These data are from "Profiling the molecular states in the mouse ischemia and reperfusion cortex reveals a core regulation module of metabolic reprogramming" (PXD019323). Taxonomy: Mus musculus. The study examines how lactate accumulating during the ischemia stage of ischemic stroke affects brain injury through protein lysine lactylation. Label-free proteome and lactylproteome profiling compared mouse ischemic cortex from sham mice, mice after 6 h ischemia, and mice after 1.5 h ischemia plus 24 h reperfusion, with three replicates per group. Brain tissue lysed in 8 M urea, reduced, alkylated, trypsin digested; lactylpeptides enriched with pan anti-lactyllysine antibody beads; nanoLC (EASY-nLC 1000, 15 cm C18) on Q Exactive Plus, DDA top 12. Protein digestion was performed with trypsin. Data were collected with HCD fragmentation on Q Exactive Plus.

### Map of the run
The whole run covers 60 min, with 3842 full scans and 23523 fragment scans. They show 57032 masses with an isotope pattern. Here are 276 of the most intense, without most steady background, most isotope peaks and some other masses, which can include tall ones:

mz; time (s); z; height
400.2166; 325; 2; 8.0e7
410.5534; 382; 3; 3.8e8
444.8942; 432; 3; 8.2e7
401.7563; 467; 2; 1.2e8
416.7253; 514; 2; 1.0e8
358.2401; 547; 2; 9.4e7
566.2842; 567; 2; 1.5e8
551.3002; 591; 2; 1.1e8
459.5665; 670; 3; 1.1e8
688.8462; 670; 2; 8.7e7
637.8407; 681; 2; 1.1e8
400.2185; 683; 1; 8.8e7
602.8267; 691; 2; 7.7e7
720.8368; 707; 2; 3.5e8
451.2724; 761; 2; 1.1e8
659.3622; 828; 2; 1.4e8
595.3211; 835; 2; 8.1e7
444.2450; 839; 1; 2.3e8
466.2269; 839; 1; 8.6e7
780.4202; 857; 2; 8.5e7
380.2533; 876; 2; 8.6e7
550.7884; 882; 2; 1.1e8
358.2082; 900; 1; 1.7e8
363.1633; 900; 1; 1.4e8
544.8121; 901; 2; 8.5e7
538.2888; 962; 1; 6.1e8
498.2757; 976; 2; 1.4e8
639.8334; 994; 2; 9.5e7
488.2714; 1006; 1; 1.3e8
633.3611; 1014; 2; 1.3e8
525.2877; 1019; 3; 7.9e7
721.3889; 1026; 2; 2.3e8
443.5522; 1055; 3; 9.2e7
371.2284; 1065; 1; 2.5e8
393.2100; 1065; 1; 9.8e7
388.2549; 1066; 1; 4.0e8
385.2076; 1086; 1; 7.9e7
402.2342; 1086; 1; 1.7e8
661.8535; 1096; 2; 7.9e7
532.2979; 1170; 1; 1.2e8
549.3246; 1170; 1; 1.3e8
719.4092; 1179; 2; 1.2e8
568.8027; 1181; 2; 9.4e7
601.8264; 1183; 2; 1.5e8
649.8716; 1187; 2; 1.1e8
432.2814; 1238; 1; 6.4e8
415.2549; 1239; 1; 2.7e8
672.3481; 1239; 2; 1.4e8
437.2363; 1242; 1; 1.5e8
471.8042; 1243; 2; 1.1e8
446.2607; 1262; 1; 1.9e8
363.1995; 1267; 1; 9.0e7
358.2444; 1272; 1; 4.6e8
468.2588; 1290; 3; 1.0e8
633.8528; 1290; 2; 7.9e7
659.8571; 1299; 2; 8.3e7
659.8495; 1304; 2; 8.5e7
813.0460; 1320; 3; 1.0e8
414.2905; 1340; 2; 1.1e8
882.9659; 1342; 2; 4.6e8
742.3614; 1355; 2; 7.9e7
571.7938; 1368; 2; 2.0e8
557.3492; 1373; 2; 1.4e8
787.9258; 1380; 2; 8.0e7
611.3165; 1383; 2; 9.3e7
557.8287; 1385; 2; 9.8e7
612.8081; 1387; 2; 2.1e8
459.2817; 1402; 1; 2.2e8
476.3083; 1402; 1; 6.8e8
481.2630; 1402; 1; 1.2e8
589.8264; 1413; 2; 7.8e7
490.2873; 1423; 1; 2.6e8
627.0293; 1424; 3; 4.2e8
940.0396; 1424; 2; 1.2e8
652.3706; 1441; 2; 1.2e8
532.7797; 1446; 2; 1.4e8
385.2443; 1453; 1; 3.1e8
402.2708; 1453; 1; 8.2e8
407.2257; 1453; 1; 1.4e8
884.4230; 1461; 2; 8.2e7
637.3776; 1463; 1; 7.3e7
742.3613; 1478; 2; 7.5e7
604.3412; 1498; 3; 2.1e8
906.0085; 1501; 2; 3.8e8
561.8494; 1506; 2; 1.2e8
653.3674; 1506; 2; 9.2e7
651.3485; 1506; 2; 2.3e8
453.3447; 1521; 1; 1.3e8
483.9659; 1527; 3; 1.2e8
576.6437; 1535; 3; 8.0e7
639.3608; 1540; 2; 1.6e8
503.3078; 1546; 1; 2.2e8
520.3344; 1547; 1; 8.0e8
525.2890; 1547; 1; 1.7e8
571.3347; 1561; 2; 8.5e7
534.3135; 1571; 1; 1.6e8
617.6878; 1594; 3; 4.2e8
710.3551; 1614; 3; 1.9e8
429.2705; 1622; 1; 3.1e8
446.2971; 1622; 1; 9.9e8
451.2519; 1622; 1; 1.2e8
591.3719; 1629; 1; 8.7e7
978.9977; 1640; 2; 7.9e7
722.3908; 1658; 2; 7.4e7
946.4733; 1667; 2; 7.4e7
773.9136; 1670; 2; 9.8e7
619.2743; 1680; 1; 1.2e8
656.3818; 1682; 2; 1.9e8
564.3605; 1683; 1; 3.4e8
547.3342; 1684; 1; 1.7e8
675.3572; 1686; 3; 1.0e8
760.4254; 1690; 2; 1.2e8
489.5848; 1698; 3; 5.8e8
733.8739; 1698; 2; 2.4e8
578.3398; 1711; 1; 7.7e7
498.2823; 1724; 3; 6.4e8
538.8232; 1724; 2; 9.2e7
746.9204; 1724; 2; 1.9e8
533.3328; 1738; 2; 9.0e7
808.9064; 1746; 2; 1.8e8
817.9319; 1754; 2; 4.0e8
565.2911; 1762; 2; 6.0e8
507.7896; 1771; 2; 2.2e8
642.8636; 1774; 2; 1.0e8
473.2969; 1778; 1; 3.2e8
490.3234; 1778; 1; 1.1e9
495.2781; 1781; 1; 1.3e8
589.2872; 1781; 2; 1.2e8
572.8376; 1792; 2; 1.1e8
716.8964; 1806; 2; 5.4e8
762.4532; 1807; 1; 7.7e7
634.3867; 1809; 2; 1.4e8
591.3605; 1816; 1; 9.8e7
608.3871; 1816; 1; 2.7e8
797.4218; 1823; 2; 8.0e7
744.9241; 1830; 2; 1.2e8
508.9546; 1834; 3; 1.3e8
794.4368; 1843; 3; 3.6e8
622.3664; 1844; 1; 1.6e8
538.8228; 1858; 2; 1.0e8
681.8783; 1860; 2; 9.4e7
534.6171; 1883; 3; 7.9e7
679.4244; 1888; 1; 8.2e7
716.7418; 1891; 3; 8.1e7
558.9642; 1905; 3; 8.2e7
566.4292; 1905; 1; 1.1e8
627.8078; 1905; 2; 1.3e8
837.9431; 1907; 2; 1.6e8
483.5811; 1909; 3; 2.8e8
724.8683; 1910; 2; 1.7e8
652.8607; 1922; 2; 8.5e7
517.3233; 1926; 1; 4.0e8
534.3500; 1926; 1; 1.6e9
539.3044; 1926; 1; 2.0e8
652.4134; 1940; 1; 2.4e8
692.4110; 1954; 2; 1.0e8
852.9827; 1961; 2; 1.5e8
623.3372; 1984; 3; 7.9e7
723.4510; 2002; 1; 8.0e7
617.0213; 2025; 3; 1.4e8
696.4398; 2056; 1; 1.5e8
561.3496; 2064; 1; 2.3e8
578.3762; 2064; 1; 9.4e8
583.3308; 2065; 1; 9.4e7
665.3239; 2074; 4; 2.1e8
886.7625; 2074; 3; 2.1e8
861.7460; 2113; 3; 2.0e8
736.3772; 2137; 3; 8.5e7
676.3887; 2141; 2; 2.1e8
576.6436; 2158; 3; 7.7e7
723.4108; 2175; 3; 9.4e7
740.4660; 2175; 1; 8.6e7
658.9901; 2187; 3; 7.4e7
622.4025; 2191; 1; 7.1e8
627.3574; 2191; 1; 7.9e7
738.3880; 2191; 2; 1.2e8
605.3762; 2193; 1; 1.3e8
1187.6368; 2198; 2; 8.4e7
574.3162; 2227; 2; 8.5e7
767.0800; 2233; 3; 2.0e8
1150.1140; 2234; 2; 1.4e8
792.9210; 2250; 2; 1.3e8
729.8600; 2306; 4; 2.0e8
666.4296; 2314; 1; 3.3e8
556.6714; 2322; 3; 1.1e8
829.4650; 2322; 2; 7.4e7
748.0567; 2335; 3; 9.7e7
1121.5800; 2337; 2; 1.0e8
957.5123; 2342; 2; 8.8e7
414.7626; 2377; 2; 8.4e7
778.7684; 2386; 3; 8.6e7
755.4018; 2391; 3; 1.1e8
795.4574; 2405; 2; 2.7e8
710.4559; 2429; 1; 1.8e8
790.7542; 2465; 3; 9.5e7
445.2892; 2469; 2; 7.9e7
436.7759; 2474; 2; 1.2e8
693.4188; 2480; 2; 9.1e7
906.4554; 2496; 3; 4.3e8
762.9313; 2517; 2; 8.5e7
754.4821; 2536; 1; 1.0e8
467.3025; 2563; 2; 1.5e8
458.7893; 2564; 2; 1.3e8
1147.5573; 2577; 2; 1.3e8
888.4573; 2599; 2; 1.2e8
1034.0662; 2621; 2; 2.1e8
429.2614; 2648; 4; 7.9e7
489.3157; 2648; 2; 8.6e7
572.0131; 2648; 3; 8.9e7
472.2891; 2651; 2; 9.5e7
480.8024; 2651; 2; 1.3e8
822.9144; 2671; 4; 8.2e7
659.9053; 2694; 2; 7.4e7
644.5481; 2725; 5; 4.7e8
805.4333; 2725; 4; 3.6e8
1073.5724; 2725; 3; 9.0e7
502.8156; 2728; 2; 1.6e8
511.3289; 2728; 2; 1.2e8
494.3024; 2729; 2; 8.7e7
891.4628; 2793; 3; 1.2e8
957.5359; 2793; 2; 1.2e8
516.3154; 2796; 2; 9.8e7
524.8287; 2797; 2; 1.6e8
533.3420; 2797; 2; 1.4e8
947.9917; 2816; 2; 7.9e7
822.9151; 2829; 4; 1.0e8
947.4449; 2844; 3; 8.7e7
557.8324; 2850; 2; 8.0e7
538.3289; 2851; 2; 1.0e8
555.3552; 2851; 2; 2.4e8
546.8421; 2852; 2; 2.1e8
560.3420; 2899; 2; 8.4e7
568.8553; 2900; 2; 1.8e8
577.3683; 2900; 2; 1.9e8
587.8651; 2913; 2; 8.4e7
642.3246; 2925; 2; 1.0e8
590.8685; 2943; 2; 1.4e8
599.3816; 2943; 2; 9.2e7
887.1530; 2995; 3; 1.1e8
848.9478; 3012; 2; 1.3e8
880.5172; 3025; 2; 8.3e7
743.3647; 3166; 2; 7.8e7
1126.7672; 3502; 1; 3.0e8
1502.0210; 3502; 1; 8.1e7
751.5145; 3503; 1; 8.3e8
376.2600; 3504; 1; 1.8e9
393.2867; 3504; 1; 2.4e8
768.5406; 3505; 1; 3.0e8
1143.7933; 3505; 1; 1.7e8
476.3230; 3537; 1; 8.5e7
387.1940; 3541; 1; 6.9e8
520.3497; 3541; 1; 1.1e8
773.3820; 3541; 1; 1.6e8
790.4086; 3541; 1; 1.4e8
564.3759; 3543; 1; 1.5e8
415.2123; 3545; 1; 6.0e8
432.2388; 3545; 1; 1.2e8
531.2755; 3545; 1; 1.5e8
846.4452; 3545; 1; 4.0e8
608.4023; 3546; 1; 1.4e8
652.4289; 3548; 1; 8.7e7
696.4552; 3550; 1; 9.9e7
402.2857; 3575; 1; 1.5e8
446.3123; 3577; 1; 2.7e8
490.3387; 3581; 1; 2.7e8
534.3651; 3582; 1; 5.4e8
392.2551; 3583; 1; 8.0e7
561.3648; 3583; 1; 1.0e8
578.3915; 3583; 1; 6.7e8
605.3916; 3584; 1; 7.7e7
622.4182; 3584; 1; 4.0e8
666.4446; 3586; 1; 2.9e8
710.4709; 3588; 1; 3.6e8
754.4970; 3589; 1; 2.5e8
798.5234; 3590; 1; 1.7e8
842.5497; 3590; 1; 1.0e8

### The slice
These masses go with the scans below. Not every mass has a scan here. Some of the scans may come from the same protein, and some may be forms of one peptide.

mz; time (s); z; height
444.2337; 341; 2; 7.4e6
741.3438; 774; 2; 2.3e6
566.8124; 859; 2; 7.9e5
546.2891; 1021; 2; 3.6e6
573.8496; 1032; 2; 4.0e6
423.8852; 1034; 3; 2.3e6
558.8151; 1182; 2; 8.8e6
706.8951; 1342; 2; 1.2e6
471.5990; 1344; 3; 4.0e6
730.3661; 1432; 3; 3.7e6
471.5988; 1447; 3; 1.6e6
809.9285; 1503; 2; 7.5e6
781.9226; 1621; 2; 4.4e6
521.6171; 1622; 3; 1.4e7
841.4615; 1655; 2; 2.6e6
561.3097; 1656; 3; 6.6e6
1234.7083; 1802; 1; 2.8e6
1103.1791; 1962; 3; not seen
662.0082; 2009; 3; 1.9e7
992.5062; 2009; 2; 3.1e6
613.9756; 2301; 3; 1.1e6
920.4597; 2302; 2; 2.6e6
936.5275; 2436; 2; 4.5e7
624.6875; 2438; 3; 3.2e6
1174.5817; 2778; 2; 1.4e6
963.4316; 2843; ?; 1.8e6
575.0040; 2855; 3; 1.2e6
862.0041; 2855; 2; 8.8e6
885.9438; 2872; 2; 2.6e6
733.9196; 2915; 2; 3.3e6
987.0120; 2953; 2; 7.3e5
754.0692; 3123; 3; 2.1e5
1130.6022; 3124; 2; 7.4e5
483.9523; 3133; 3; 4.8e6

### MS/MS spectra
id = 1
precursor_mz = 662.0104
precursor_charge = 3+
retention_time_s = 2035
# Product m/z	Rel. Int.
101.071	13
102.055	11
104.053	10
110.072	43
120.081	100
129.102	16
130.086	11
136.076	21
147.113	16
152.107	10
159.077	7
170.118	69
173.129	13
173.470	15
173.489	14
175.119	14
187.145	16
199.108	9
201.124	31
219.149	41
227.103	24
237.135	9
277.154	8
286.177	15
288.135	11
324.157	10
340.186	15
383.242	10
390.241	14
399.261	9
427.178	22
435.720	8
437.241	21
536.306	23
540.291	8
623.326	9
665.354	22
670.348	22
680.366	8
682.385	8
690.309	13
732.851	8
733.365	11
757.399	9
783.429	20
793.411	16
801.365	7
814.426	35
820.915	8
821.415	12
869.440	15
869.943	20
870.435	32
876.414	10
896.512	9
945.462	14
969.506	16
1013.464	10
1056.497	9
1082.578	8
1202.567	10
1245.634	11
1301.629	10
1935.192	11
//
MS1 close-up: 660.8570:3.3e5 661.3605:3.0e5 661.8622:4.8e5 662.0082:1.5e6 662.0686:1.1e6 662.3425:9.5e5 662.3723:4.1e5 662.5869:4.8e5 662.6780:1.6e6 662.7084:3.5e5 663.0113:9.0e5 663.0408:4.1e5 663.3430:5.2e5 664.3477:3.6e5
Candidate sequences:
  VFPPEIVEQMGC(+57.02)K(+86.04)HVK	0.90
Annotation: 120.081 imm(F), 110.072 imm(H), 219.149 a2, 814.426 y6, 536.306 int PPEIV, 665.354 b6-H2O, 437.241 int PPEI, 869.943 y14++ iso1, 147.113 y1, 129.102 y1-H2O, 340.186 int PEI, 869.440 y14++, 945.462 y7, 101.071 imm(Q), 821.415 y13++ iso1, 130.086 y1-NH3, 102.055 imm(E), 104.053 imm(M), 1202.567 y9, 1301.629 y10, 383.242 y3, 324.157 int PPE, 1056.497 y8-NH3, 757.399 y5, 820.915 y13++

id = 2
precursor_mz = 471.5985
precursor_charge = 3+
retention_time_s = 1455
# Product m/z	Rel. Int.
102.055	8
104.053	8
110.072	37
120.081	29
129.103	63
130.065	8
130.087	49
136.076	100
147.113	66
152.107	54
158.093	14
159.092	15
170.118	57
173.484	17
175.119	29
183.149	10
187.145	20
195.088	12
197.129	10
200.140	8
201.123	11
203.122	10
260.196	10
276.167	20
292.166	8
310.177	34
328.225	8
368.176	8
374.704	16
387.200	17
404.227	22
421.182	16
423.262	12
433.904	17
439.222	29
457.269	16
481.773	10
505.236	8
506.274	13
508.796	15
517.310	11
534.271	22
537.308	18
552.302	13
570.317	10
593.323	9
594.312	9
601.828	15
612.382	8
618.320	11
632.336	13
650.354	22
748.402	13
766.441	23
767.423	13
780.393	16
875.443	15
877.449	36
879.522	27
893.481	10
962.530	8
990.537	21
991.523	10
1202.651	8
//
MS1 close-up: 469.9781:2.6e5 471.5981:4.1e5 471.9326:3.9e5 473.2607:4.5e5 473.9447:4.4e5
Candidate sequences:
  LPEGHLK(+86.04)ELYK	0.90
Annotation: 136.076 imm(Y), 147.113 y1, 129.103 y1-H2O, 130.087 y1-NH3, 110.072 imm(H), 310.177 y2, 879.522 y6, 766.441 y5, 650.354 y10++, 534.271 b5, 990.537 b8, 537.308 y8++, 433.904 y10+++, 421.182 int PEGH, 457.269 int LK(+86.04)E, 508.796 y7++, 601.828 y9++, 552.302 y4, 506.274 a5, 748.402 int PEGHLK(+86.04), 423.262 y3, 183.149 a2, 593.323 y9-NH3++, 1202.651 y9, 102.055 imm(E), 292.166 y2-H2O

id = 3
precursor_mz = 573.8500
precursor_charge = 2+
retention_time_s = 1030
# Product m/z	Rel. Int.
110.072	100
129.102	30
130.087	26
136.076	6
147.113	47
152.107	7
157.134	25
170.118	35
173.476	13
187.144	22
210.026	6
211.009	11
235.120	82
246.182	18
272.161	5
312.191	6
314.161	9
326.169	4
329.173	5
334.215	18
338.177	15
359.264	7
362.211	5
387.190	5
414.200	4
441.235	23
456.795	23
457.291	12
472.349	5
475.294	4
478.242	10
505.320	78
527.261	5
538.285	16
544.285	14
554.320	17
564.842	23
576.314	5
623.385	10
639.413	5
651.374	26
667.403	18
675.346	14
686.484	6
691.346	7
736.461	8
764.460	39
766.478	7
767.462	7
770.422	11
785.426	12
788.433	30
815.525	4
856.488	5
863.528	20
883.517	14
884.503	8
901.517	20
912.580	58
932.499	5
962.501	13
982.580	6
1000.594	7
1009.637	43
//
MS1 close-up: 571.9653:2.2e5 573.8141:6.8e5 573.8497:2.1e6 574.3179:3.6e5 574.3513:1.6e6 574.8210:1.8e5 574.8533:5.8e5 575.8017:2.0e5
Candidate sequences:
  HPPEK(+86.04)LLVK	0.90
Annotation: 110.072 imm(H), 235.120 b2, 505.320 y8++, 912.580 y7, 147.113 y1, 1009.637 y8, 764.460 int PPEK(+86.04)LL, 788.433 b6, 129.102 y1-H2O, 651.374 int PPEK(+86.04)L, 130.087 y1-NH3, 441.235 int PEK(+86.04), 456.795 y7++, 564.842 p-H2O++, 901.517 b7, 667.403 int PEK(+86.04)LL, 246.182 y2, 554.320 int PEK(+86.04)L, 538.285 int PPEK(+86.04), 338.177 b5++, 675.346 b5, 883.517 b7-H2O, 770.422 b6-H2O, 314.161 b3-H2O, 766.478 int PEK(+86.04)LLV, 1000.594 b8, 359.264 y3, 686.484 y5, 982.580 b8-H2O, 329.173 b5-H2O++, 472.349 y4, 815.525 y6

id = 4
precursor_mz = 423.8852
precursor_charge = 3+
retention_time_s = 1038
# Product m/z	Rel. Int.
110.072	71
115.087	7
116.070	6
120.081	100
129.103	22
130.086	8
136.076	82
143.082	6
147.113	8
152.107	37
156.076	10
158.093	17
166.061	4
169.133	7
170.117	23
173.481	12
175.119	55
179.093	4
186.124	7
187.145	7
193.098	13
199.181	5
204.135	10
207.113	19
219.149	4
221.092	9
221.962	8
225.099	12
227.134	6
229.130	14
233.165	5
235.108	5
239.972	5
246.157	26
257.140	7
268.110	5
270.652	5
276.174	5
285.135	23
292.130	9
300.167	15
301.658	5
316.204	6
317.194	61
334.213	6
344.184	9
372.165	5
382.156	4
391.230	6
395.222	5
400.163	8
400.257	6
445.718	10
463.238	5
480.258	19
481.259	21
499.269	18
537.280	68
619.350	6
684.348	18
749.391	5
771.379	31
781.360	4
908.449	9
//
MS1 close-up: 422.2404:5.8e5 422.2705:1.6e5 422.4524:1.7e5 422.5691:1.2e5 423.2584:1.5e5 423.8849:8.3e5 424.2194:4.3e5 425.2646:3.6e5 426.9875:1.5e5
Candidate sequences:
  K(+86.04)FHSFGYAAR	0.80
Annotation: 120.081 imm(F), 136.076 imm(Y), 110.072 imm(H), 537.280 y5, 317.194 y3, 175.119 y1, 771.379 y7, 246.157 y2, 285.135 int FH, 481.259 b3-H2O, 480.258 y4, 207.113 int SF-CO, 684.348 y6, 499.269 b3, 158.093 y1-NH3, 300.167 y3-NH3, 229.130 y2-NH3, 193.098 int GY-CO, 225.099 int HS, 445.718 y8-H2O++, 908.449 y8, 292.130 int SFG, 221.092 int GY, 115.087 int AA-CO, 187.145 a1, 257.140 int FH-CO, 334.213 a2, 143.082 int AA, 372.165 int FHS, 235.108 int SF

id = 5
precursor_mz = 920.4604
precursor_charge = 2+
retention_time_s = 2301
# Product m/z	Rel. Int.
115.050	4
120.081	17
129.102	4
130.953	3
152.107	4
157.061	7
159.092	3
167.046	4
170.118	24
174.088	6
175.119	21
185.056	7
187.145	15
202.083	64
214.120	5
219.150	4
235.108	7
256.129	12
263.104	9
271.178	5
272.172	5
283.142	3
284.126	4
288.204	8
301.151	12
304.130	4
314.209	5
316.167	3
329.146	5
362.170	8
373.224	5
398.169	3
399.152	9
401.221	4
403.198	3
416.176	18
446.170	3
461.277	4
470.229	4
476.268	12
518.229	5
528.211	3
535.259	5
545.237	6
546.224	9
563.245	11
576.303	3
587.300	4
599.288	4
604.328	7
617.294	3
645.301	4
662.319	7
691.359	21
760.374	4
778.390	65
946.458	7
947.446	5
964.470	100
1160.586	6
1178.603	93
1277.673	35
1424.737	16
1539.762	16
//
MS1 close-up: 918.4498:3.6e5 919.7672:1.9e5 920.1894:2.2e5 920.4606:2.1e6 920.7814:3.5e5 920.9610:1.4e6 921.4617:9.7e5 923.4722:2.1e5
Candidate sequences:
  SNVDFVK(+86.04)WSSQGMLR	0.90
Annotation: 964.470 y8, 1178.603 y9, 778.390 y7, 202.083 b2, 1277.673 y10, 175.119 y1, 691.359 y6, 416.176 b4, 120.081 imm(F), 1539.762 y12, 1424.737 y11, 301.151 b3, 476.268 y4, 563.245 b5, 399.152 b4-NH3, 263.104 int DF, 546.224 b5-NH3, 362.170 int VDF, 288.204 y2, 185.056 b2-NH3, 604.328 y5, 662.319 b6, 946.458 y8-H2O, 235.108 int DF-CO, 545.237 b5-H2O, 1160.586 y9-H2O, 174.088 a2, 314.209 int VK(+86.04), 214.120 int NV, 373.224 int K(+86.04)W-CO, 329.146 int NVD, 271.178 y2-NH3, 947.446 y8-NH3, 587.300 y5-NH3, 760.374 y7-H2O, 401.221 int K(+86.04)W, 284.126 b3-NH3, 461.277 int FVK(+86.04), 398.169 b4-H2O, 159.092 imm(W), 576.303 int DFVK(+86.04), 283.142 b3-H2O

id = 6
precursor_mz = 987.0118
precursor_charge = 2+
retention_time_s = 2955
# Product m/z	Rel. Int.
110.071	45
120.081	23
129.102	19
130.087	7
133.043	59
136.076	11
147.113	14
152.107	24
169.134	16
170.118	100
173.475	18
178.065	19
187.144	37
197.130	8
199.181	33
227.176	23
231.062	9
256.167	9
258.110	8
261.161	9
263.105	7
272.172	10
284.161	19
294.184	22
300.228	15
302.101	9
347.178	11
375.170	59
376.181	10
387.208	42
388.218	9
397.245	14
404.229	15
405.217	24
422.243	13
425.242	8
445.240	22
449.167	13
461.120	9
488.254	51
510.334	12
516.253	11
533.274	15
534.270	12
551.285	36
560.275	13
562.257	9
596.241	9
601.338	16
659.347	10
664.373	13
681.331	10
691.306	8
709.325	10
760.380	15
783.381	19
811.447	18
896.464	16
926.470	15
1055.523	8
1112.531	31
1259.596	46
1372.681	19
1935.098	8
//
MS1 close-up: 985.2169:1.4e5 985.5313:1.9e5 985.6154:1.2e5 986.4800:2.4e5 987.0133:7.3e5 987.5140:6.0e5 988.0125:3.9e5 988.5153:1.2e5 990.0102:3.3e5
Candidate sequences:
  LLC(+57.02)K(+86.04)IFGEDFIEQFK	0.90
Annotation: 133.043 imm(C(cam)), 488.254 int LC(+57.02)K(+86.04), 1259.596 y10, 387.208 b3, 551.285 y4, 199.181 a2, 1112.531 y9, 405.217 y3-NH3, 227.176 b2, 120.081 imm(F), 294.184 y2, 129.102 y1-H2O, 1372.681 y11, 811.447 y6, 601.338 b4, 533.274 y4-H2O, 404.229 y3-H2O, 926.470 y7, 147.113 y1, 422.243 y3, 449.167 int FGED, 664.373 y5, 302.101 int GED, 1055.523 y8, 130.087 y1-NH3

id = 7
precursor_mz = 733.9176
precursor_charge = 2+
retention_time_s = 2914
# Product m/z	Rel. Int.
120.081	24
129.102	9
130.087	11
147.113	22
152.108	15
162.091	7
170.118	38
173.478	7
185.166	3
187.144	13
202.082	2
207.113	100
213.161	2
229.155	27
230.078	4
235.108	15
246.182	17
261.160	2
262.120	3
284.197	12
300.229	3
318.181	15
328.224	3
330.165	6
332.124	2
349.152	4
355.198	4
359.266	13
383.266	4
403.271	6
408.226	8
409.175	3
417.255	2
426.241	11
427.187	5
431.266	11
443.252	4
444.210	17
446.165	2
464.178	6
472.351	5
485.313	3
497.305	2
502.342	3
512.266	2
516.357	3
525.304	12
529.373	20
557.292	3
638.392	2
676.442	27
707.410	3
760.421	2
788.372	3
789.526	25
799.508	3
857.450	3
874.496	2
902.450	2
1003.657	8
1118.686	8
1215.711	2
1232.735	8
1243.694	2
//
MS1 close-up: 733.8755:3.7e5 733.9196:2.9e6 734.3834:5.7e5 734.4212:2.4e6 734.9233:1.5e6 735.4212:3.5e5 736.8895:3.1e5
Candidate sequences:
  SFNDK(+86.04)LFGLLVK	0.90
Annotation: 207.113 a2, 676.442 y6, 229.155 y2-NH3, 789.526 y7, 120.081 imm(F), 147.113 y1, 529.373 y5, 246.182 y2, 444.210 int NDK(+86.04), 235.108 b2, 318.181 int LFG, 359.266 y3, 284.197 int GLL, 130.087 y1-NH3, 431.266 int LFGL, 129.102 y1-H2O, 1232.735 y10, 1003.657 y8, 1118.686 y9, 464.178 b4, 330.165 int DK(+86.04), 472.351 y4, 230.078 int ND, 443.252 int DK(+86.04)L, 383.266 int GLLV, 349.152 b3, 262.120 int FN, 328.224 int K(+86.04)L, 185.166 int LV-CO, 557.292 int NDK(+86.04)L, 300.229 int K(+86.04)L-CO, 1215.711 y10-NH3, 202.082 int ND-CO, 213.161 int LV, 332.124 b3-NH3, 446.165 b4-H2O, 261.160 int LF

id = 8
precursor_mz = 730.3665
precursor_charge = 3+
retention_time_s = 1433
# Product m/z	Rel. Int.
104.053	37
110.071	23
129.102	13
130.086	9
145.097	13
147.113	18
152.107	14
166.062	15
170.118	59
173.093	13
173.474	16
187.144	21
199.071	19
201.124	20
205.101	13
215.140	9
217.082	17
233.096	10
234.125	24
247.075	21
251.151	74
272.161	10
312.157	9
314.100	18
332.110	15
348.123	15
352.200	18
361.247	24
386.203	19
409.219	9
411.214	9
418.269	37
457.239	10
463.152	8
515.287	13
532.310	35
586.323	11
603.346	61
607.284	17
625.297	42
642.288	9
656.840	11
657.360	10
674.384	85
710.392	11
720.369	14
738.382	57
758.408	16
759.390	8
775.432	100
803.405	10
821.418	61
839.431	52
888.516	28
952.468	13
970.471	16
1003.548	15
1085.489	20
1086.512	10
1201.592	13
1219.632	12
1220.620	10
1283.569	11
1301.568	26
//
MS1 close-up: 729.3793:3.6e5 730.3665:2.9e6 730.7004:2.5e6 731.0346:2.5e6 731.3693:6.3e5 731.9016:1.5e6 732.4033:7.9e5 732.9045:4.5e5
Candidate sequences:
  LHTTGDLTMDTDLTAANGK(+86.04)K	0.90
Annotation: 775.432 y7, 674.384 y6, 251.151 b2, 603.346 y5, 821.418 b8-H2O, 738.382 b7, 839.431 b8, 625.297 b6, 104.053 imm(M), 418.269 y3, 532.310 y4, 888.516 y8, 1301.568 b12, 361.247 y2, 110.071 imm(H), 187.144 int LT-CO, 247.075 int MD, 1085.489 b10, 201.124 y3-NH3++, 386.203 int NGK(+86.04), 199.071 int DT-H2O, 352.200 b3, 147.113 y1, 314.100 int DTD-H2O, 607.284 b6-H2O, 217.082 int DT, 970.471 b9, 758.408 y7-NH3, 348.123 int TMD, 332.110 int DTD, 1003.548 y9, 720.369 b7-H2O, 515.287 y4-NH3, 173.093 int TA, 129.102 y1-H2O, 145.097 int TA-CO, 952.468 b9-H2O, 205.101 int TM-CO, 1219.632 y11, 1283.569 b12-H2O, 586.323 y5-NH3, 457.239 int ANGK(+86.04), 657.360 y6-NH3, 233.096 int TM, 272.161 int GK(+86.04), 411.214 b8-H2O++, 130.086 y1-NH3, 642.288 b12-H2O++, 215.140 int LT, 463.152 int MDTD

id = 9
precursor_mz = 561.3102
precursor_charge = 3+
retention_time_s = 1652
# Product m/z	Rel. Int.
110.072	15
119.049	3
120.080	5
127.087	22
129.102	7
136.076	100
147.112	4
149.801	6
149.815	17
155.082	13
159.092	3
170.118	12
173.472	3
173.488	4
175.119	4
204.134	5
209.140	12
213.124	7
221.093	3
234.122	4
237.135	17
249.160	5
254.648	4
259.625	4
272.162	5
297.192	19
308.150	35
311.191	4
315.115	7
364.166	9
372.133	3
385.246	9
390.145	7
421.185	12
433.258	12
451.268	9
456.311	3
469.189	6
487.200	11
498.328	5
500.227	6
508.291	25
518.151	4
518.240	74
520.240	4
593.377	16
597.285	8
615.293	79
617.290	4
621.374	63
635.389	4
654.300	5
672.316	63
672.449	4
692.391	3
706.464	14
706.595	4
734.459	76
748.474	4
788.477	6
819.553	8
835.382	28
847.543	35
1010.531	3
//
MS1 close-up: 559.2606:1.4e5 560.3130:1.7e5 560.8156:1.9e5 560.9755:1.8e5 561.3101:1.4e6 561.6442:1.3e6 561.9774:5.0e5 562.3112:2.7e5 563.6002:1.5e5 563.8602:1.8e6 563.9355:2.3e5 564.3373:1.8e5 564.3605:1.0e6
Candidate sequences:
  HVK(+86.04)GILLYGPPGC(+57.02)GK	0.90
Annotation: 136.076 imm(Y), 615.293 y6, 734.459 b6, 518.240 y5, 672.316 y7, 621.374 b5, 847.543 b7, 308.150 y6++, 835.382 y8, 508.291 b4, 127.087 int GP-CO, 237.135 b2, 593.377 a5, 110.072 imm(H), 706.464 a6, 155.082 int GP, 209.140 a2, 421.185 y4, 433.258 b3-H2O, 364.166 y3, 451.268 b3, 385.246 int K(+86.04)GI, 819.553 a7, 129.102 y1-H2O, 315.115 int PGC(+57.02), 469.189 int PPGC(+57.02)G, 498.328 int K(+86.04)GIL, 204.134 y2, 272.162 int K(+86.04)G, 311.191 b5++, 259.625 y5++, 254.648 b4++, 147.112 y1, 372.133 int PGC(+57.02)G, 221.093 int YG

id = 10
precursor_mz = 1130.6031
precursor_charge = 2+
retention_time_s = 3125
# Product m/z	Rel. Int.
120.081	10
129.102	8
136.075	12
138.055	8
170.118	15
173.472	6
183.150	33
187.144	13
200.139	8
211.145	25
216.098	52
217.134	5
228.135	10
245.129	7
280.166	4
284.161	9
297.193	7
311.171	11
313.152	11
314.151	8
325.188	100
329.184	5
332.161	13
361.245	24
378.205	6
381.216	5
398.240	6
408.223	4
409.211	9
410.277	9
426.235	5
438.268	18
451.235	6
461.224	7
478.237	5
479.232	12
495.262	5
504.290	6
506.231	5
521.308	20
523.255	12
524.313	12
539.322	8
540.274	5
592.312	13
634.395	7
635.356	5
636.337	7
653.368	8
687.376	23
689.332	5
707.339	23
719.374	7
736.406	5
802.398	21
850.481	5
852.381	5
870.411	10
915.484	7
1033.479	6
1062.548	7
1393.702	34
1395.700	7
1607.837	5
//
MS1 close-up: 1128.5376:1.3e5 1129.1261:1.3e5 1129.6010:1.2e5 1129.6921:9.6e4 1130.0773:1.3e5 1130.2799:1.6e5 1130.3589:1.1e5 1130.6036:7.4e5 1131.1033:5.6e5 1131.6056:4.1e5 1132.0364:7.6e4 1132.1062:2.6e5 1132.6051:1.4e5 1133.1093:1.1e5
Candidate sequences:
  TNPLNITLPFSFIDYYK(+86.04)K	0.90
Annotation: 325.188 int NPL, 216.098 b2, 1393.702 y10, 361.245 y2, 707.339 int PFSFID, 687.376 y4, 802.398 y5, 332.161 int PFS, 592.312 int PFSFI, 524.313 y3, 479.232 int PFSF, 136.075 imm(Y), 523.255 b5-NH3, 311.171 int NIT-H2O, 313.152 b3, 120.081 imm(F), 409.211 b4-NH3, 539.322 int PLNIT, 653.368 b6, 314.151 int PFS-H2O, 129.102 y1-H2O, 1062.548 y7, 636.337 b6-NH3, 915.484 y6, 398.240 a4, 495.262 int FSFI, 329.184 int NIT, 736.406 b7-H2O, 426.235 b4, 635.356 b6-H2O, 540.274 b5, 850.481 b8-NH3, 1607.837 y12, 408.223 b4-H2O

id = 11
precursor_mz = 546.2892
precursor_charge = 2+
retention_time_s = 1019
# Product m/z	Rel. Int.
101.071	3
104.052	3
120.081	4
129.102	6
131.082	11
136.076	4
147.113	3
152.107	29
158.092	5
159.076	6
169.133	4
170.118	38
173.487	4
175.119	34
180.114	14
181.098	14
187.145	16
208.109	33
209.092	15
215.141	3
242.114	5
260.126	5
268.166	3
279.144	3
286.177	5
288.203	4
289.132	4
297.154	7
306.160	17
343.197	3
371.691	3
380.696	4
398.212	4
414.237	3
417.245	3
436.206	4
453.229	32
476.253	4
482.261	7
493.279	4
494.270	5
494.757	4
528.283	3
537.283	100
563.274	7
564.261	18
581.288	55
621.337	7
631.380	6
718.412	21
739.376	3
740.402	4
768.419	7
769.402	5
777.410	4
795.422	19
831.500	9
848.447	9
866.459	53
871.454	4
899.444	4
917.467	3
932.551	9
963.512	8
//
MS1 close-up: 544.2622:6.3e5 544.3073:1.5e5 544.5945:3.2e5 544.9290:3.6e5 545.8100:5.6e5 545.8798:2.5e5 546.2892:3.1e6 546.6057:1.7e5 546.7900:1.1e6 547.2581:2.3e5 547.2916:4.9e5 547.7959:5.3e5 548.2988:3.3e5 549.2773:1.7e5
Candidate sequences:
  QPAK(+86.04)QFMR	0.90
Annotation: 537.283 p-H2O++, 581.288 y4, 866.459 y6, 175.119 y1, 208.109 b2-H2O, 453.229 y3, 795.422 y5, 564.261 y4-NH3, 306.160 y2, 209.092 b2-NH3, 963.512 y7, 297.154 b3, 482.261 y7++, 621.337 b5-H2O, 563.274 y4-H2O, 158.092 y1-NH3, 286.177 int AK(+86.04), 899.444 b7-H2O, 289.132 y2-NH3, 398.212 y5++, 120.081 imm(F), 436.206 y3-NH3, 493.279 b4-H2O, 101.071 a1, 343.197 int K(+86.04)Q, 414.237 int AK(+86.04)Q, 104.052 imm(M), 279.144 b3-H2O

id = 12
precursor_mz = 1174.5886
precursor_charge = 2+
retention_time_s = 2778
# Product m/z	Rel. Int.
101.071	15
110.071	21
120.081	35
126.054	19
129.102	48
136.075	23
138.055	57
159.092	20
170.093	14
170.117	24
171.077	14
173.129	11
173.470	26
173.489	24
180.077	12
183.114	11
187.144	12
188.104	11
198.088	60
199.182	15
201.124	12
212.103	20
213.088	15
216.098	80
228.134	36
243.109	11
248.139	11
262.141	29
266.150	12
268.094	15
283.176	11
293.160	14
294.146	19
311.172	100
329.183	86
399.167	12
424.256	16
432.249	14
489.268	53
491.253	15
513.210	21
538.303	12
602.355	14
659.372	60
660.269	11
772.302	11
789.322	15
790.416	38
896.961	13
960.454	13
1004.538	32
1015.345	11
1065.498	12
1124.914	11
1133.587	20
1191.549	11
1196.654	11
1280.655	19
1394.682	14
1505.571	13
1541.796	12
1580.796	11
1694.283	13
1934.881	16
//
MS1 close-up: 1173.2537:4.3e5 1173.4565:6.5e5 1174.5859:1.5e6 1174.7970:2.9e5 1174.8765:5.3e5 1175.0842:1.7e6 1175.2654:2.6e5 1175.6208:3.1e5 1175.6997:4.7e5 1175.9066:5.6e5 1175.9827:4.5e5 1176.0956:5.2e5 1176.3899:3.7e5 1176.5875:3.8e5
Candidate sequences:
  QSIINPDWNFEK(+86.04)MGIGGLDK	0.90
Annotation: 311.172 b3-H2O, 329.183 b3, 216.098 b2, 198.088 b2-H2O, 659.372 y7, 489.268 y5, 129.102 y1-H2O, 790.416 y8, 228.134 int IN, 120.081 imm(F), 1004.538 y9, 262.141 y2, 513.210 int NPDW, 159.092 imm(W), 212.103 int NP, 1133.587 y10, 1280.655 y11, 424.256 b4-H2O, 491.253 int FEK(+86.04), 213.088 int PD, 101.071 a1, 789.322 int PDWNFE, 602.355 y6, 432.249 y4, 399.167 int PDW, 201.124 int SI, 538.303 b5-H2O, 173.129 int SI-CO, 1580.796 y13, 183.114 int SI-H2O, 188.104 a2

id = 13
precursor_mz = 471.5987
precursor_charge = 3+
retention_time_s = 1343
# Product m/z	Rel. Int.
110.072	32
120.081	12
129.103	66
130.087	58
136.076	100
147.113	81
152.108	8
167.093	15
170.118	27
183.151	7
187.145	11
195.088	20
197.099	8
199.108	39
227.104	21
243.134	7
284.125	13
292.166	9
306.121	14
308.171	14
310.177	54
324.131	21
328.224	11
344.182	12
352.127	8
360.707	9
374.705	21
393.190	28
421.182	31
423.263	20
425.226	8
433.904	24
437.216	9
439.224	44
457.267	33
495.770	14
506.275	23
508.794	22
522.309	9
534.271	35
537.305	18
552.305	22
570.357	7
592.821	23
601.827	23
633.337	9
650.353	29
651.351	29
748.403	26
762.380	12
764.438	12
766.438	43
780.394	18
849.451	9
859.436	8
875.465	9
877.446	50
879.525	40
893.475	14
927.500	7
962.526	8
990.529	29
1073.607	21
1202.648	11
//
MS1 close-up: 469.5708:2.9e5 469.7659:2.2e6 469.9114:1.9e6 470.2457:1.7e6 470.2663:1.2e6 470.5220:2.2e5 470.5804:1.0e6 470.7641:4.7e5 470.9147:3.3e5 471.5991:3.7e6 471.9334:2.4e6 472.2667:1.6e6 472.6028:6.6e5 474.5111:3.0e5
Same precursor as scan 2, but 2 min earlier. Shared peaks include scan 2's y5, y6, y7++, y8++, y9, y9++, y10++ and y10+++.
Candidate sequences:
  LPEGHLK(+86.04)ELYK	0.90
Annotation: 136.076 imm(Y), 147.113 y1, 129.103 y1-H2O, 130.087 y1-NH3, 310.177 y2, 766.438 y5, 879.525 y6, 199.108 int PE-CO, 534.271 b5, 457.267 int LK(+86.04)E, 110.072 imm(H), 421.182 int PEGH, 990.529 b8, 650.353 y10++, 748.403 int PEGHLK(+86.04), 433.904 y10+++, 592.821 y9-H2O++, 601.827 y9++, 506.275 a5, 508.794 y7++, 552.305 y4, 1073.607 y8, 227.104 int PE, 324.131 int EGH, 195.088 int GH, 423.263 y3, 537.305 y8++, 167.093 int GH-CO, 306.121 int EGH-H2O, 495.770 b8++, 308.171 int GHL, 284.125 int PEG, 344.182 int K(+86.04)E, 328.224 int LK(+86.04), 1202.648 y9, 292.166 y2-H2O, 522.309 int GHLK(+86.04), 437.216 int EGHL, 183.151 a2, 243.134 int EL

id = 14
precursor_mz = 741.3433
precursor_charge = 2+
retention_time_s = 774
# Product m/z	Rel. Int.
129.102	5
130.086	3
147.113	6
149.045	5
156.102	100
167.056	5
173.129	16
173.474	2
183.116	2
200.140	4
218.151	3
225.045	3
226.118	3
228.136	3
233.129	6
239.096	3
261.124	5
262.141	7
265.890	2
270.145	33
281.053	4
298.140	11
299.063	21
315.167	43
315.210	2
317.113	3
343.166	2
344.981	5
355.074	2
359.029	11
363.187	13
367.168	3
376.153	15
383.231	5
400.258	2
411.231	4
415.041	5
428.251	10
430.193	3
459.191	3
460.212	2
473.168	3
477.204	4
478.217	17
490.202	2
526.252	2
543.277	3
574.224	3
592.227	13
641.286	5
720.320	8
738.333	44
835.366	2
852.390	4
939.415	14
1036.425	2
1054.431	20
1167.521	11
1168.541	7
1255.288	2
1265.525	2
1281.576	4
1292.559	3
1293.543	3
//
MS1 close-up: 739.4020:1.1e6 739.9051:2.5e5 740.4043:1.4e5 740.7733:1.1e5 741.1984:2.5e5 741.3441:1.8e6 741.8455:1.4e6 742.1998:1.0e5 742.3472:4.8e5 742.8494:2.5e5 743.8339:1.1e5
Candidate sequences:
  K(+72.02)NIDSNPYDTDK	0.90
Annotation: 738.333 y6, 315.167 b2, 1054.431 y9, 478.217 y4, 173.129 a1, 376.153 int PYD, 939.415 y8, 592.227 int PYDTD, 363.187 y3, 1167.521 y10, 298.140 b2-NH3, 428.251 b3, 720.320 y6-H2O, 262.141 y2, 147.113 y1, 233.129 int PY-CO, 641.286 y5, 261.124 int PY, 129.102 y1-H2O, 1281.576 y11, 852.390 y7, 411.231 b3-NH3, 200.140 int NI-CO, 543.277 b4, 317.113 int DSN, 430.193 int NIDS, 228.136 int NI, 130.086 y1-NH3, 1036.425 y9-H2O, 526.252 b4-NH3, 400.258 a3, 460.212 y4-H2O

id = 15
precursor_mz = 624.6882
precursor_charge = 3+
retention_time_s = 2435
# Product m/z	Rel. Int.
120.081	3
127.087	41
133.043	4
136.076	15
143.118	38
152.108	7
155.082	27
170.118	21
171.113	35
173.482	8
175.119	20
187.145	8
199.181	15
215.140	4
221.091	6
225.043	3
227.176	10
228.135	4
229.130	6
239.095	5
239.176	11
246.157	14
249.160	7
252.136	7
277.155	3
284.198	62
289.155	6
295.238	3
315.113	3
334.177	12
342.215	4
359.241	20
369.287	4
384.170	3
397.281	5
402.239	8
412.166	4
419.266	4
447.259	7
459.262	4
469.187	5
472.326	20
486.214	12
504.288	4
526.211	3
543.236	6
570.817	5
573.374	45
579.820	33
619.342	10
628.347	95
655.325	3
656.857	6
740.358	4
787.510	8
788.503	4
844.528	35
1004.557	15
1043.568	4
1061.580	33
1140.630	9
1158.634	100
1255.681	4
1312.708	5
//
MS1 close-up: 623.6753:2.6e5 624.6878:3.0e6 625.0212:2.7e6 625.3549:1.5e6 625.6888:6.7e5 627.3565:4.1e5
Candidate sequences:
  GILLYGPPGC(+57.02)GK(+86.04)TLLAR	0.90
Annotation: 1158.634 y10, 628.347 y11++, 284.198 b3, 573.374 y5, 127.087 int GP-CO, 143.118 a2, 844.528 y7, 171.113 b2, 579.820 y10++, 1061.580 y9, 155.082 int GP, 359.241 y3, 472.326 y4, 175.119 y1, 136.076 imm(Y), 199.181 int IL-CO, 1004.557 y8, 246.157 y2, 334.177 int LYG, 619.342 y11-H2O++, 227.176 int IL, 1140.630 y10-H2O, 187.145 int TL-CO, 787.510 y6, 249.160 int LY-CO, 252.136 int GPP, 447.259 int LLYG, 656.857 y12++, 229.130 y2-NH3, 221.091 int YG, 570.817 y10-H2O++, 1312.708 y12, 397.281 b4, 469.187 int PPGC(+57.02)G, 133.043 imm(C(cam)), 412.166 int PPGC(+57.02), 342.215 y3-NH3, 215.140 int TL, 369.287 a4, 1043.568 y9-H2O, 1255.681 y11, 277.155 int LY, 315.113 int PGC(+57.02)

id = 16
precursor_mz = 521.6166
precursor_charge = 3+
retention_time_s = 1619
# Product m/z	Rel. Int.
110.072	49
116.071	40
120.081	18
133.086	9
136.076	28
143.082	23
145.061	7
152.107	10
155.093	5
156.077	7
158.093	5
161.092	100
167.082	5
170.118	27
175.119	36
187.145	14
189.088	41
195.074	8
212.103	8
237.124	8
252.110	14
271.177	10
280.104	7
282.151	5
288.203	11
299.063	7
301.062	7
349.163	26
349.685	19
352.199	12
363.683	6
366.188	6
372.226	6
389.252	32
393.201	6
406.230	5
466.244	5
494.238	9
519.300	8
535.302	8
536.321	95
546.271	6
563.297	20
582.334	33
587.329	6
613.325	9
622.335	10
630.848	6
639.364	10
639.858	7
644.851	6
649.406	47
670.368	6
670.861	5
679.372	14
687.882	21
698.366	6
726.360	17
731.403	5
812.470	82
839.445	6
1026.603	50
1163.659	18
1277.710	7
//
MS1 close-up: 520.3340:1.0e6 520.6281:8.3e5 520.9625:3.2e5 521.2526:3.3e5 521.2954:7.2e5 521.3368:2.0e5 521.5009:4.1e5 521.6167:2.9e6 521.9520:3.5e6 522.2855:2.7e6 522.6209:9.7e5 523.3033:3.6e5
Candidate sequences:
  TSPNHK(+86.04)YIFTLR	0.90
Annotation: 161.092 a2, 536.321 y4, 812.470 y6, 1026.603 y7, 110.072 imm(H), 649.406 y5, 189.088 b2, 175.119 y1, 582.334 y8++, 389.252 y3, 136.076 imm(Y), 349.163 int PNH, 687.882 y10++, 563.297 int PNHK(+86.04), 1163.659 y8, 120.081 imm(F), 726.360 int PNHK(+86.04)Y, 252.110 int NH, 679.372 y10-NH3++, 352.199 int HK(+86.04), 288.203 y2, 271.177 y2-NH3, 212.103 int PN, 1277.710 y9, 630.848 y9-NH3++, 372.226 y3-NH3, 839.445 int PNHK(+86.04)YI, 731.403 y11++, 158.093 y1-NH3, 466.244 int NHK(+86.04)

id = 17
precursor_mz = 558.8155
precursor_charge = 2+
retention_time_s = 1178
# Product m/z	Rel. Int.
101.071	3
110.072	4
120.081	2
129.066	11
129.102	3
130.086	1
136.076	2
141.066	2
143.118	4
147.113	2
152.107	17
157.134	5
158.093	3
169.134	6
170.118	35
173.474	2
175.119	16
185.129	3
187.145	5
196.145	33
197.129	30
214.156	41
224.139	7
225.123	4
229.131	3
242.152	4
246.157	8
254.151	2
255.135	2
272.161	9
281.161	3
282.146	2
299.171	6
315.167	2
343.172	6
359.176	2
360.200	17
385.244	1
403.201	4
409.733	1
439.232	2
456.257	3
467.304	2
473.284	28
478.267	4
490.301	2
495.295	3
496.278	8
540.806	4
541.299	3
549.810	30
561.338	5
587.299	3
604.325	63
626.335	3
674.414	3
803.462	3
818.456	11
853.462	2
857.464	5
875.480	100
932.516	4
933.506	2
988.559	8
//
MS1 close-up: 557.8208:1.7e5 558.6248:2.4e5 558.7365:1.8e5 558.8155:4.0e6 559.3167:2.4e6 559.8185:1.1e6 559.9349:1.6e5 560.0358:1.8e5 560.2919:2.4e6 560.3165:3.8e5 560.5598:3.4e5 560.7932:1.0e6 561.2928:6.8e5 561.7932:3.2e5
Candidate sequences:
  QIGK(+86.04)MLNAR	0.90
Annotation: 875.480 y7, 604.325 y5, 214.156 a2, 549.810 p-H2O++, 473.284 y4, 360.200 y3, 175.119 y1, 818.456 y6, 272.161 int GK(+86.04), 496.278 b4-NH3, 988.559 y8, 246.157 y2, 224.139 b2-H2O, 299.171 b3, 343.172 y3-NH3, 403.201 int GK(+86.04)M, 225.123 b2-NH3, 242.152 b2, 158.093 y1-NH3, 101.071 a1, 495.295 b4-H2O, 587.299 y5-NH3, 229.131 y2-NH3, 281.161 b3-H2O, 626.335 b5-H2O, 456.257 y4-NH3, 359.176 int MLN, 282.146 b3-NH3, 853.462 b7-H2O, 385.244 int IGK(+86.04), 409.733 y6++

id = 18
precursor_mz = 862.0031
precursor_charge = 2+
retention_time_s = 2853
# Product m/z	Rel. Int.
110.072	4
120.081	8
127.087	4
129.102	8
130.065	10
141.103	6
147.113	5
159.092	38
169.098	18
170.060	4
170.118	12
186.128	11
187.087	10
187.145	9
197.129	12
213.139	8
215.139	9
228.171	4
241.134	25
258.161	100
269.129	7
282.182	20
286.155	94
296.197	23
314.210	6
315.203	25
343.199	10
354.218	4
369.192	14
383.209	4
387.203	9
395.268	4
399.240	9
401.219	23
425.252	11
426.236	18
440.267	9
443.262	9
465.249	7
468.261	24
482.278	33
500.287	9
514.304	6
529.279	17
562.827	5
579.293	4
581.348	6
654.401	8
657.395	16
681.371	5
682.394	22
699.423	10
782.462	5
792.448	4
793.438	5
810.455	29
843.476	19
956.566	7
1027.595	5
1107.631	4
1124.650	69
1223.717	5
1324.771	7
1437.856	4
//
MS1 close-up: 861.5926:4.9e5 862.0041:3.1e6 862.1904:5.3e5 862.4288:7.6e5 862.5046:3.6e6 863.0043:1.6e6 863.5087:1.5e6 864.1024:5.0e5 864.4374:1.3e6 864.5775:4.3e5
Candidate sequences:
  WVITVPAIWK(+86.04)QPAK	0.85
  WVLTVPAIWK(+86.04)QPAK	0.05
The I/L forms fit the peaks equally well.
Annotation (best match): 258.161 a2, 286.155 b2, 1124.650 y9, 159.092 imm(W), 482.278 b4-H2O, 810.455 int PAIWK(+86.04)Q, 315.203 y3, 468.261 int PAIW, 296.197 int VIT-H2O, 401.219 int WK(+86.04), 682.394 int PAIWK(+86.04), 282.182 int PAI, 843.476 y6, 426.236 y4-NH3, 169.098 int PA, 529.279 int WK(+86.04)Q, 657.395 y5, 197.129 int VP, 425.252 y4-H2O, 343.199 int K(+86.04)Q, 215.139 int IT, 500.287 b4, 443.262 y4, 399.240 b3, 187.145 int IT-CO, 129.102 y1-H2O, 956.566 y7, 1324.771 y11, 514.304 y8++, 141.103 int PA-CO, 314.210 int VIT, 581.348 b5-H2O, 1223.717 y10, 147.113 y1, 562.827 y9++, 1027.595 y8, 1107.631 y9-NH3, 1437.856 y12

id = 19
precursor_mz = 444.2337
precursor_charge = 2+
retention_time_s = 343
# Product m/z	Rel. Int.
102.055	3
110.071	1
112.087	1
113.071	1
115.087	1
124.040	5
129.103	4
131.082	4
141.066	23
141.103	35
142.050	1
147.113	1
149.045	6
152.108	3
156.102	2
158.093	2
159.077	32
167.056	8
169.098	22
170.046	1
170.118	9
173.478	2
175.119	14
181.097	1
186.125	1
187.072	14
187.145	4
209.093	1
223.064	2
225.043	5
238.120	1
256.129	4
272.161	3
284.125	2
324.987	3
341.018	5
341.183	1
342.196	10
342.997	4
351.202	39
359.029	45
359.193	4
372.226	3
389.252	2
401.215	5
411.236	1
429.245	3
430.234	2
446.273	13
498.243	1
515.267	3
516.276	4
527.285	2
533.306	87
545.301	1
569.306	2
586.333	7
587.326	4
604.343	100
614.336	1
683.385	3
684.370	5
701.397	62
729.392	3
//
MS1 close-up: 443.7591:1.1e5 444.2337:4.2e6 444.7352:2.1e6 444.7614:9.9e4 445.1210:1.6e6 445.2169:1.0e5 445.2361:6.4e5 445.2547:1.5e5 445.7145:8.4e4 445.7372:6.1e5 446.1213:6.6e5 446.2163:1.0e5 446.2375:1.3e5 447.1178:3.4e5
Candidate sequences:
  GEPASGK(+86.04)R	0.90
Annotation: 604.343 y5, 533.306 y4, 701.397 y6, 351.202 y6++, 141.103 int PA-CO, 159.077 a2, 169.098 int PA, 175.119 y1, 187.072 b2, 446.273 y3, 342.196 y6-H2O++, 586.333 y5-H2O, 684.370 y6-NH3, 516.276 y4-NH3, 256.129 a3, 359.193 int SGK(+86.04), 102.055 imm(E), 429.245 y3-NH3, 372.226 y2-NH3, 683.385 y6-H2O, 272.161 int GK(+86.04), 158.093 y1-NH3, 284.125 b3, 389.252 y2, 430.234 int ASGK(+86.04), 527.285 int PASGK(+86.04), 112.087 imm(R-NH3), 341.183 int SGK(+86.04)-H2O

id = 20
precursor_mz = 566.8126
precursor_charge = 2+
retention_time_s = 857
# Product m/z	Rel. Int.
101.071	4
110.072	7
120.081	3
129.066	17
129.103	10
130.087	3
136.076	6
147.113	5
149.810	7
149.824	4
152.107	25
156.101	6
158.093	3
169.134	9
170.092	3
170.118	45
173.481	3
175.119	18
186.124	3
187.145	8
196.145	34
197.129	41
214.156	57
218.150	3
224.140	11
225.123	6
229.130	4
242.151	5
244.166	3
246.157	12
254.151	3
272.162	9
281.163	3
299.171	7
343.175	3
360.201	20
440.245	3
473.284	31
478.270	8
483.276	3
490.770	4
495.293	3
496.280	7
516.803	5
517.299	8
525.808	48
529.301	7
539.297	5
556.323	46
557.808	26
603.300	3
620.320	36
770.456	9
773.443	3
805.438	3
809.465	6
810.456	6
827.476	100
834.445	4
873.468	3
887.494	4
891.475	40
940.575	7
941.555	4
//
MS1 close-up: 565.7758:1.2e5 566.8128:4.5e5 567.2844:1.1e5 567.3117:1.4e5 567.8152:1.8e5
Relative to scan 17, this peptide measures about 15.99 Da heavier. Shared peaks include that scan's b2, b3, y1, y2, y3 and y4. Shifted by that mass: scan 17's y5 to 620.320, y6 to 834.445, y7 to 891.475.
Candidate sequences:
  QIGK(+86.04)M(+15.99)LNAR	0.90
Annotation: 827.476 y7-CH4SO, 214.156 a2, 556.323 y5-CH4SO, 891.475 y7, 620.320 y5, 473.284 y4, 557.808 p-H2O++, 360.201 y3, 175.119 y1, 246.157 y2, 224.140 b2-H2O, 770.456 y6-CH4SO, 496.280 b4-NH3, 299.171 b3, 225.123 b2-NH3, 242.151 b2, 101.071 a1, 229.130 y2-NH3, 834.445 y6, 343.175 y3-NH3, 158.093 y1-NH3, 495.293 b4-H2O, 281.163 b3-H2O

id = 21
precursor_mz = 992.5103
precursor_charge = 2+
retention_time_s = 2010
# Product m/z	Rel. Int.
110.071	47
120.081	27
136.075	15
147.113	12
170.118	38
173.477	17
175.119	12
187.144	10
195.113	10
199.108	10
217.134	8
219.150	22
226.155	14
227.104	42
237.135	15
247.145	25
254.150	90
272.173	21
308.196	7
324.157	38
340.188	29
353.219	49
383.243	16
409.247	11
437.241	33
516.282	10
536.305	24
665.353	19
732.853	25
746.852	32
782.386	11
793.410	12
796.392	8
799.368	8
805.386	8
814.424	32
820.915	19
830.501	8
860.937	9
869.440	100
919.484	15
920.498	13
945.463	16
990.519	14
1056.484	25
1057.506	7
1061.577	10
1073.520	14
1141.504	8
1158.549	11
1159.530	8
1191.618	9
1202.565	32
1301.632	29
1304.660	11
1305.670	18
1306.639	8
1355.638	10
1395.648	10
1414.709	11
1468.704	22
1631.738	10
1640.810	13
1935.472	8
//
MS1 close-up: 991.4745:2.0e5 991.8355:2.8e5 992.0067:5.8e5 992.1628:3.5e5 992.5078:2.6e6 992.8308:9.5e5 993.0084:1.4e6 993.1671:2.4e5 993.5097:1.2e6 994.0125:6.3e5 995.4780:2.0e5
Same neutral mass as scan 1, at another charge and at about the same time. Recurring here: that scan's y1, y3, y6, y7, y9, y10, y13++ and y14++.
Candidate sequences:
  VFPPEIVEQMGC(+57.02)K(+86.04)HVK	0.90
Annotation: 869.440 y14++, 110.071 imm(H), 324.157 int PPE, 437.241 int PPEI, 814.424 y6, 1202.565 y9, 340.188 int PEI, 1301.632 y10, 120.081 imm(F), 247.145 b2, 1056.484 y8-NH3, 536.305 int PPEIV, 219.150 a2, 665.353 int PPEIVE, 820.915 y13++, 945.463 y7, 383.243 y3, 1073.520 y8, 1640.810 y13, 147.113 y1, 1414.709 y11

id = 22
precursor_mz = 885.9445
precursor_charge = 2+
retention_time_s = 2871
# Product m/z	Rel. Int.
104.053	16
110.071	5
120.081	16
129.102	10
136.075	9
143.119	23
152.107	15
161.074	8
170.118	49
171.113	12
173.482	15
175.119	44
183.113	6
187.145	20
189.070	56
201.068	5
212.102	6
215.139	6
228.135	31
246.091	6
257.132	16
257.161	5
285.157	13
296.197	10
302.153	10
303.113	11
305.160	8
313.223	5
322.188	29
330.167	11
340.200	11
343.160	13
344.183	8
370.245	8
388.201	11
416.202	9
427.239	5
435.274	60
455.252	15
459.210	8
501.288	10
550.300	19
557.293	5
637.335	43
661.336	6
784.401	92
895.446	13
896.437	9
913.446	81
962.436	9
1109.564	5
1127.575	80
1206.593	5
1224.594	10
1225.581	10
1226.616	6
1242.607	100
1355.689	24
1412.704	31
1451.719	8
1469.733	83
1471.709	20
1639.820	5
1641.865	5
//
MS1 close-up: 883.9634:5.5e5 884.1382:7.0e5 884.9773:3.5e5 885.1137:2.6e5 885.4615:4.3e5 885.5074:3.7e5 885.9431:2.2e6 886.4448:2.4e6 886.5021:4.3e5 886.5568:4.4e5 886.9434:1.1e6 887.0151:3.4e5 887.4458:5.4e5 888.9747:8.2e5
Candidate sequences:
  MGIGGLDK(+86.04)EFSDIFR	0.90
Annotation: 1242.607 y9, 784.401 y6, 1469.733 y12, 913.446 y7, 1127.575 y8, 435.274 y3, 189.070 b2, 175.119 y1, 637.335 y5, 1412.704 y11, 228.135 int GIG, 322.188 y2, 1355.689 y10, 143.119 int GI-CO, 550.300 y4, 104.053 imm(M), 120.081 imm(F), 285.157 int GIGG, 343.160 int GGLD, 171.113 int GI, 330.167 int DK(+86.04), 388.201 a5, 1224.594 y9-H2O, 1225.581 y9-NH3, 302.153 b3, 416.202 b5, 305.160 y2-NH3, 1451.719 y12-H2O, 459.210 int DK(+86.04)E, 161.074 a2, 344.183 int K(+86.04)E, 1109.564 y8-H2O

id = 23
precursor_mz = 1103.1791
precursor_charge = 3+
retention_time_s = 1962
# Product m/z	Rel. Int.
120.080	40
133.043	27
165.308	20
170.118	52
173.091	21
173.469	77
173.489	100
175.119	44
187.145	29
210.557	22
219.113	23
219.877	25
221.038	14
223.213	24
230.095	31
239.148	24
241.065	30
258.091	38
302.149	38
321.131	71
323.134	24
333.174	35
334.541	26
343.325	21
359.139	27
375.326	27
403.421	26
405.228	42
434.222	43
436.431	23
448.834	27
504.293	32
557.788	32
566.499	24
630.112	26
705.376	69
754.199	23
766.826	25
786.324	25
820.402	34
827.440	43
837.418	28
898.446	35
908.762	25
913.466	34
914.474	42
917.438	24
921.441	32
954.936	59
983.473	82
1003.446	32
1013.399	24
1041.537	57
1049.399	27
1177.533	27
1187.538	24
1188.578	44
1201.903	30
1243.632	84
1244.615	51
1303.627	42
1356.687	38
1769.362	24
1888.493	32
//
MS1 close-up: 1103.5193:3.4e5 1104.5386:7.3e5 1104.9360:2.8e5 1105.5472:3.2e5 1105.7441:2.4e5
Candidate sequences:
  C(+57.02)PTDELSLSNC(+57.02)AVVNEK(+86.04)DFQSGQHVMVR selected as M+1	0.20
  C(+57.02)PTDELSLSNC(+57.02)AVVN(+0.98)EK(+86.04)DFQSGQHVMVR	0.10
  C(+57.02)PTDELSLSN(+0.98)C(+57.02)AVVNEK(+86.04)DFQSGQHVMVR	0.05
Either deamidation, or the instrument picked a heavier isotope.
Annotation (best match): 983.473 y25+++, 1041.537 y9, 175.119 y1, 1188.578 y10, 914.474 y8 iso1, 1303.627 y11, 405.228 y3, 120.080 imm(F), 258.091 b2, 913.466 y8, 504.293 y4, 1003.446 b9, 921.441 y15-H2O++, 230.095 a2, 133.043 a1, 359.139 b3, 1187.538 y20-NH3++

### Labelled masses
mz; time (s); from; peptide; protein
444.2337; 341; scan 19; GEPASGK(+86.04)R; Nsf
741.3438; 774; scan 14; K(+72.02)NIDSNPYDTDK; Nsf
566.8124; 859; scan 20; QIGK(+86.04)M(+15.99)LNAR; Nsf
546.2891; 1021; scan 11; QPAK(+86.04)QFMR; Hspa12a (or a close relative)
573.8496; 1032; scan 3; HPPEK(+86.04)LLVK; Hspa12a
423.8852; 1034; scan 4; K(+86.04)FHSFGYAAR (uncertain); Hspa12a, if the peptide is right
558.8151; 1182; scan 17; QIGK(+86.04)MLNAR; Nsf
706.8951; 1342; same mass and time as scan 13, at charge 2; LPEGHLK(+86.04)ELYK; Hspa12a
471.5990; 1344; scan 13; LPEGHLK(+86.04)ELYK; Hspa12a
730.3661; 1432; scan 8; LHTTGDLTMDTDLTAANGK(+86.04)K; Hspa12a
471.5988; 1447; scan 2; LPEGHLK(+86.04)ELYK; Hspa12a
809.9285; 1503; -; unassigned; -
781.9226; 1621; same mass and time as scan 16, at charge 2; TSPNHK(+86.04)YIFTLR; Nsf
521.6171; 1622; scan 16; TSPNHK(+86.04)YIFTLR; Nsf
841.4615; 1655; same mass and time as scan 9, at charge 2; HVK(+86.04)GILLYGPPGC(+57.02)GK; Nsf
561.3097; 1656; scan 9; HVK(+86.04)GILLYGPPGC(+57.02)GK; Nsf
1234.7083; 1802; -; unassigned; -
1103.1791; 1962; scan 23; C(+57.02)PTDELSLSNC(+57.02)AVVNEK(+86.04)DFQSGQHVMVR selected as M+1 (only a guess); Nsf, if the peptide is right
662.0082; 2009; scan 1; VFPPEIVEQMGC(+57.02)K(+86.04)HVK; Nsf
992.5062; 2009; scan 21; VFPPEIVEQMGC(+57.02)K(+86.04)HVK; Nsf
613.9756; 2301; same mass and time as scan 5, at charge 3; SNVDFVK(+86.04)WSSQGMLR; Hspa12a
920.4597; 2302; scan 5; SNVDFVK(+86.04)WSSQGMLR; Hspa12a
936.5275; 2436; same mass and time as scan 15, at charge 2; GILLYGPPGC(+57.02)GK(+86.04)TLLAR; Nsf
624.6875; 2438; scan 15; GILLYGPPGC(+57.02)GK(+86.04)TLLAR; Nsf
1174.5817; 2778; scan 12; QSIINPDWNFEK(+86.04)MGIGGLDK; Nsf
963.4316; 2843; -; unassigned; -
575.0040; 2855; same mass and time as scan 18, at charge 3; WVITVPAIWK(+86.04)QPAK; Hspa12a (or a close relative)
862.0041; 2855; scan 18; WVITVPAIWK(+86.04)QPAK; Hspa12a (or a close relative)
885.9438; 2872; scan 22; MGIGGLDK(+86.04)EFSDIFR; Nsf
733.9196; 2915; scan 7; SFNDK(+86.04)LFGLLVK; Nsf
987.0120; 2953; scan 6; LLC(+57.02)K(+86.04)IFGEDFIEQFK; Hspa12a
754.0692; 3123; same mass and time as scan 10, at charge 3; TNPLNITLPFSFIDYYK(+86.04)K; Hspa12a
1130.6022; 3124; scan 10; TNPLNITLPFSFIDYYK(+86.04)K; Hspa12a
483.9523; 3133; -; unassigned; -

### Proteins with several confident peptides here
- Scans 1, 7, 9, 12, 14, 15, 16, 17, 19, 20, 21 and 22: 10 peptides of Vesicle-fusing ATPase (Nsf, P46460). These scans cover residues 39-50, 105-116, 139-150, 162-169, 206-232 and 239-280 of its 744 residues. Scan 23 may belong here too.
- Scans 2, 3, 5, 6, 8, 10, 11, 13 and 18: 8 peptides of Heat shock 70 kDa protein 12A (Hspa12a, Q8K0U4). These scans cover residues 143-162, 199-216, 330-340, 358-372, 398-415, 428-442 and 550-558 of its 675 residues. 2 of the peptides could also come from a close relative. Scan 4 may belong here too.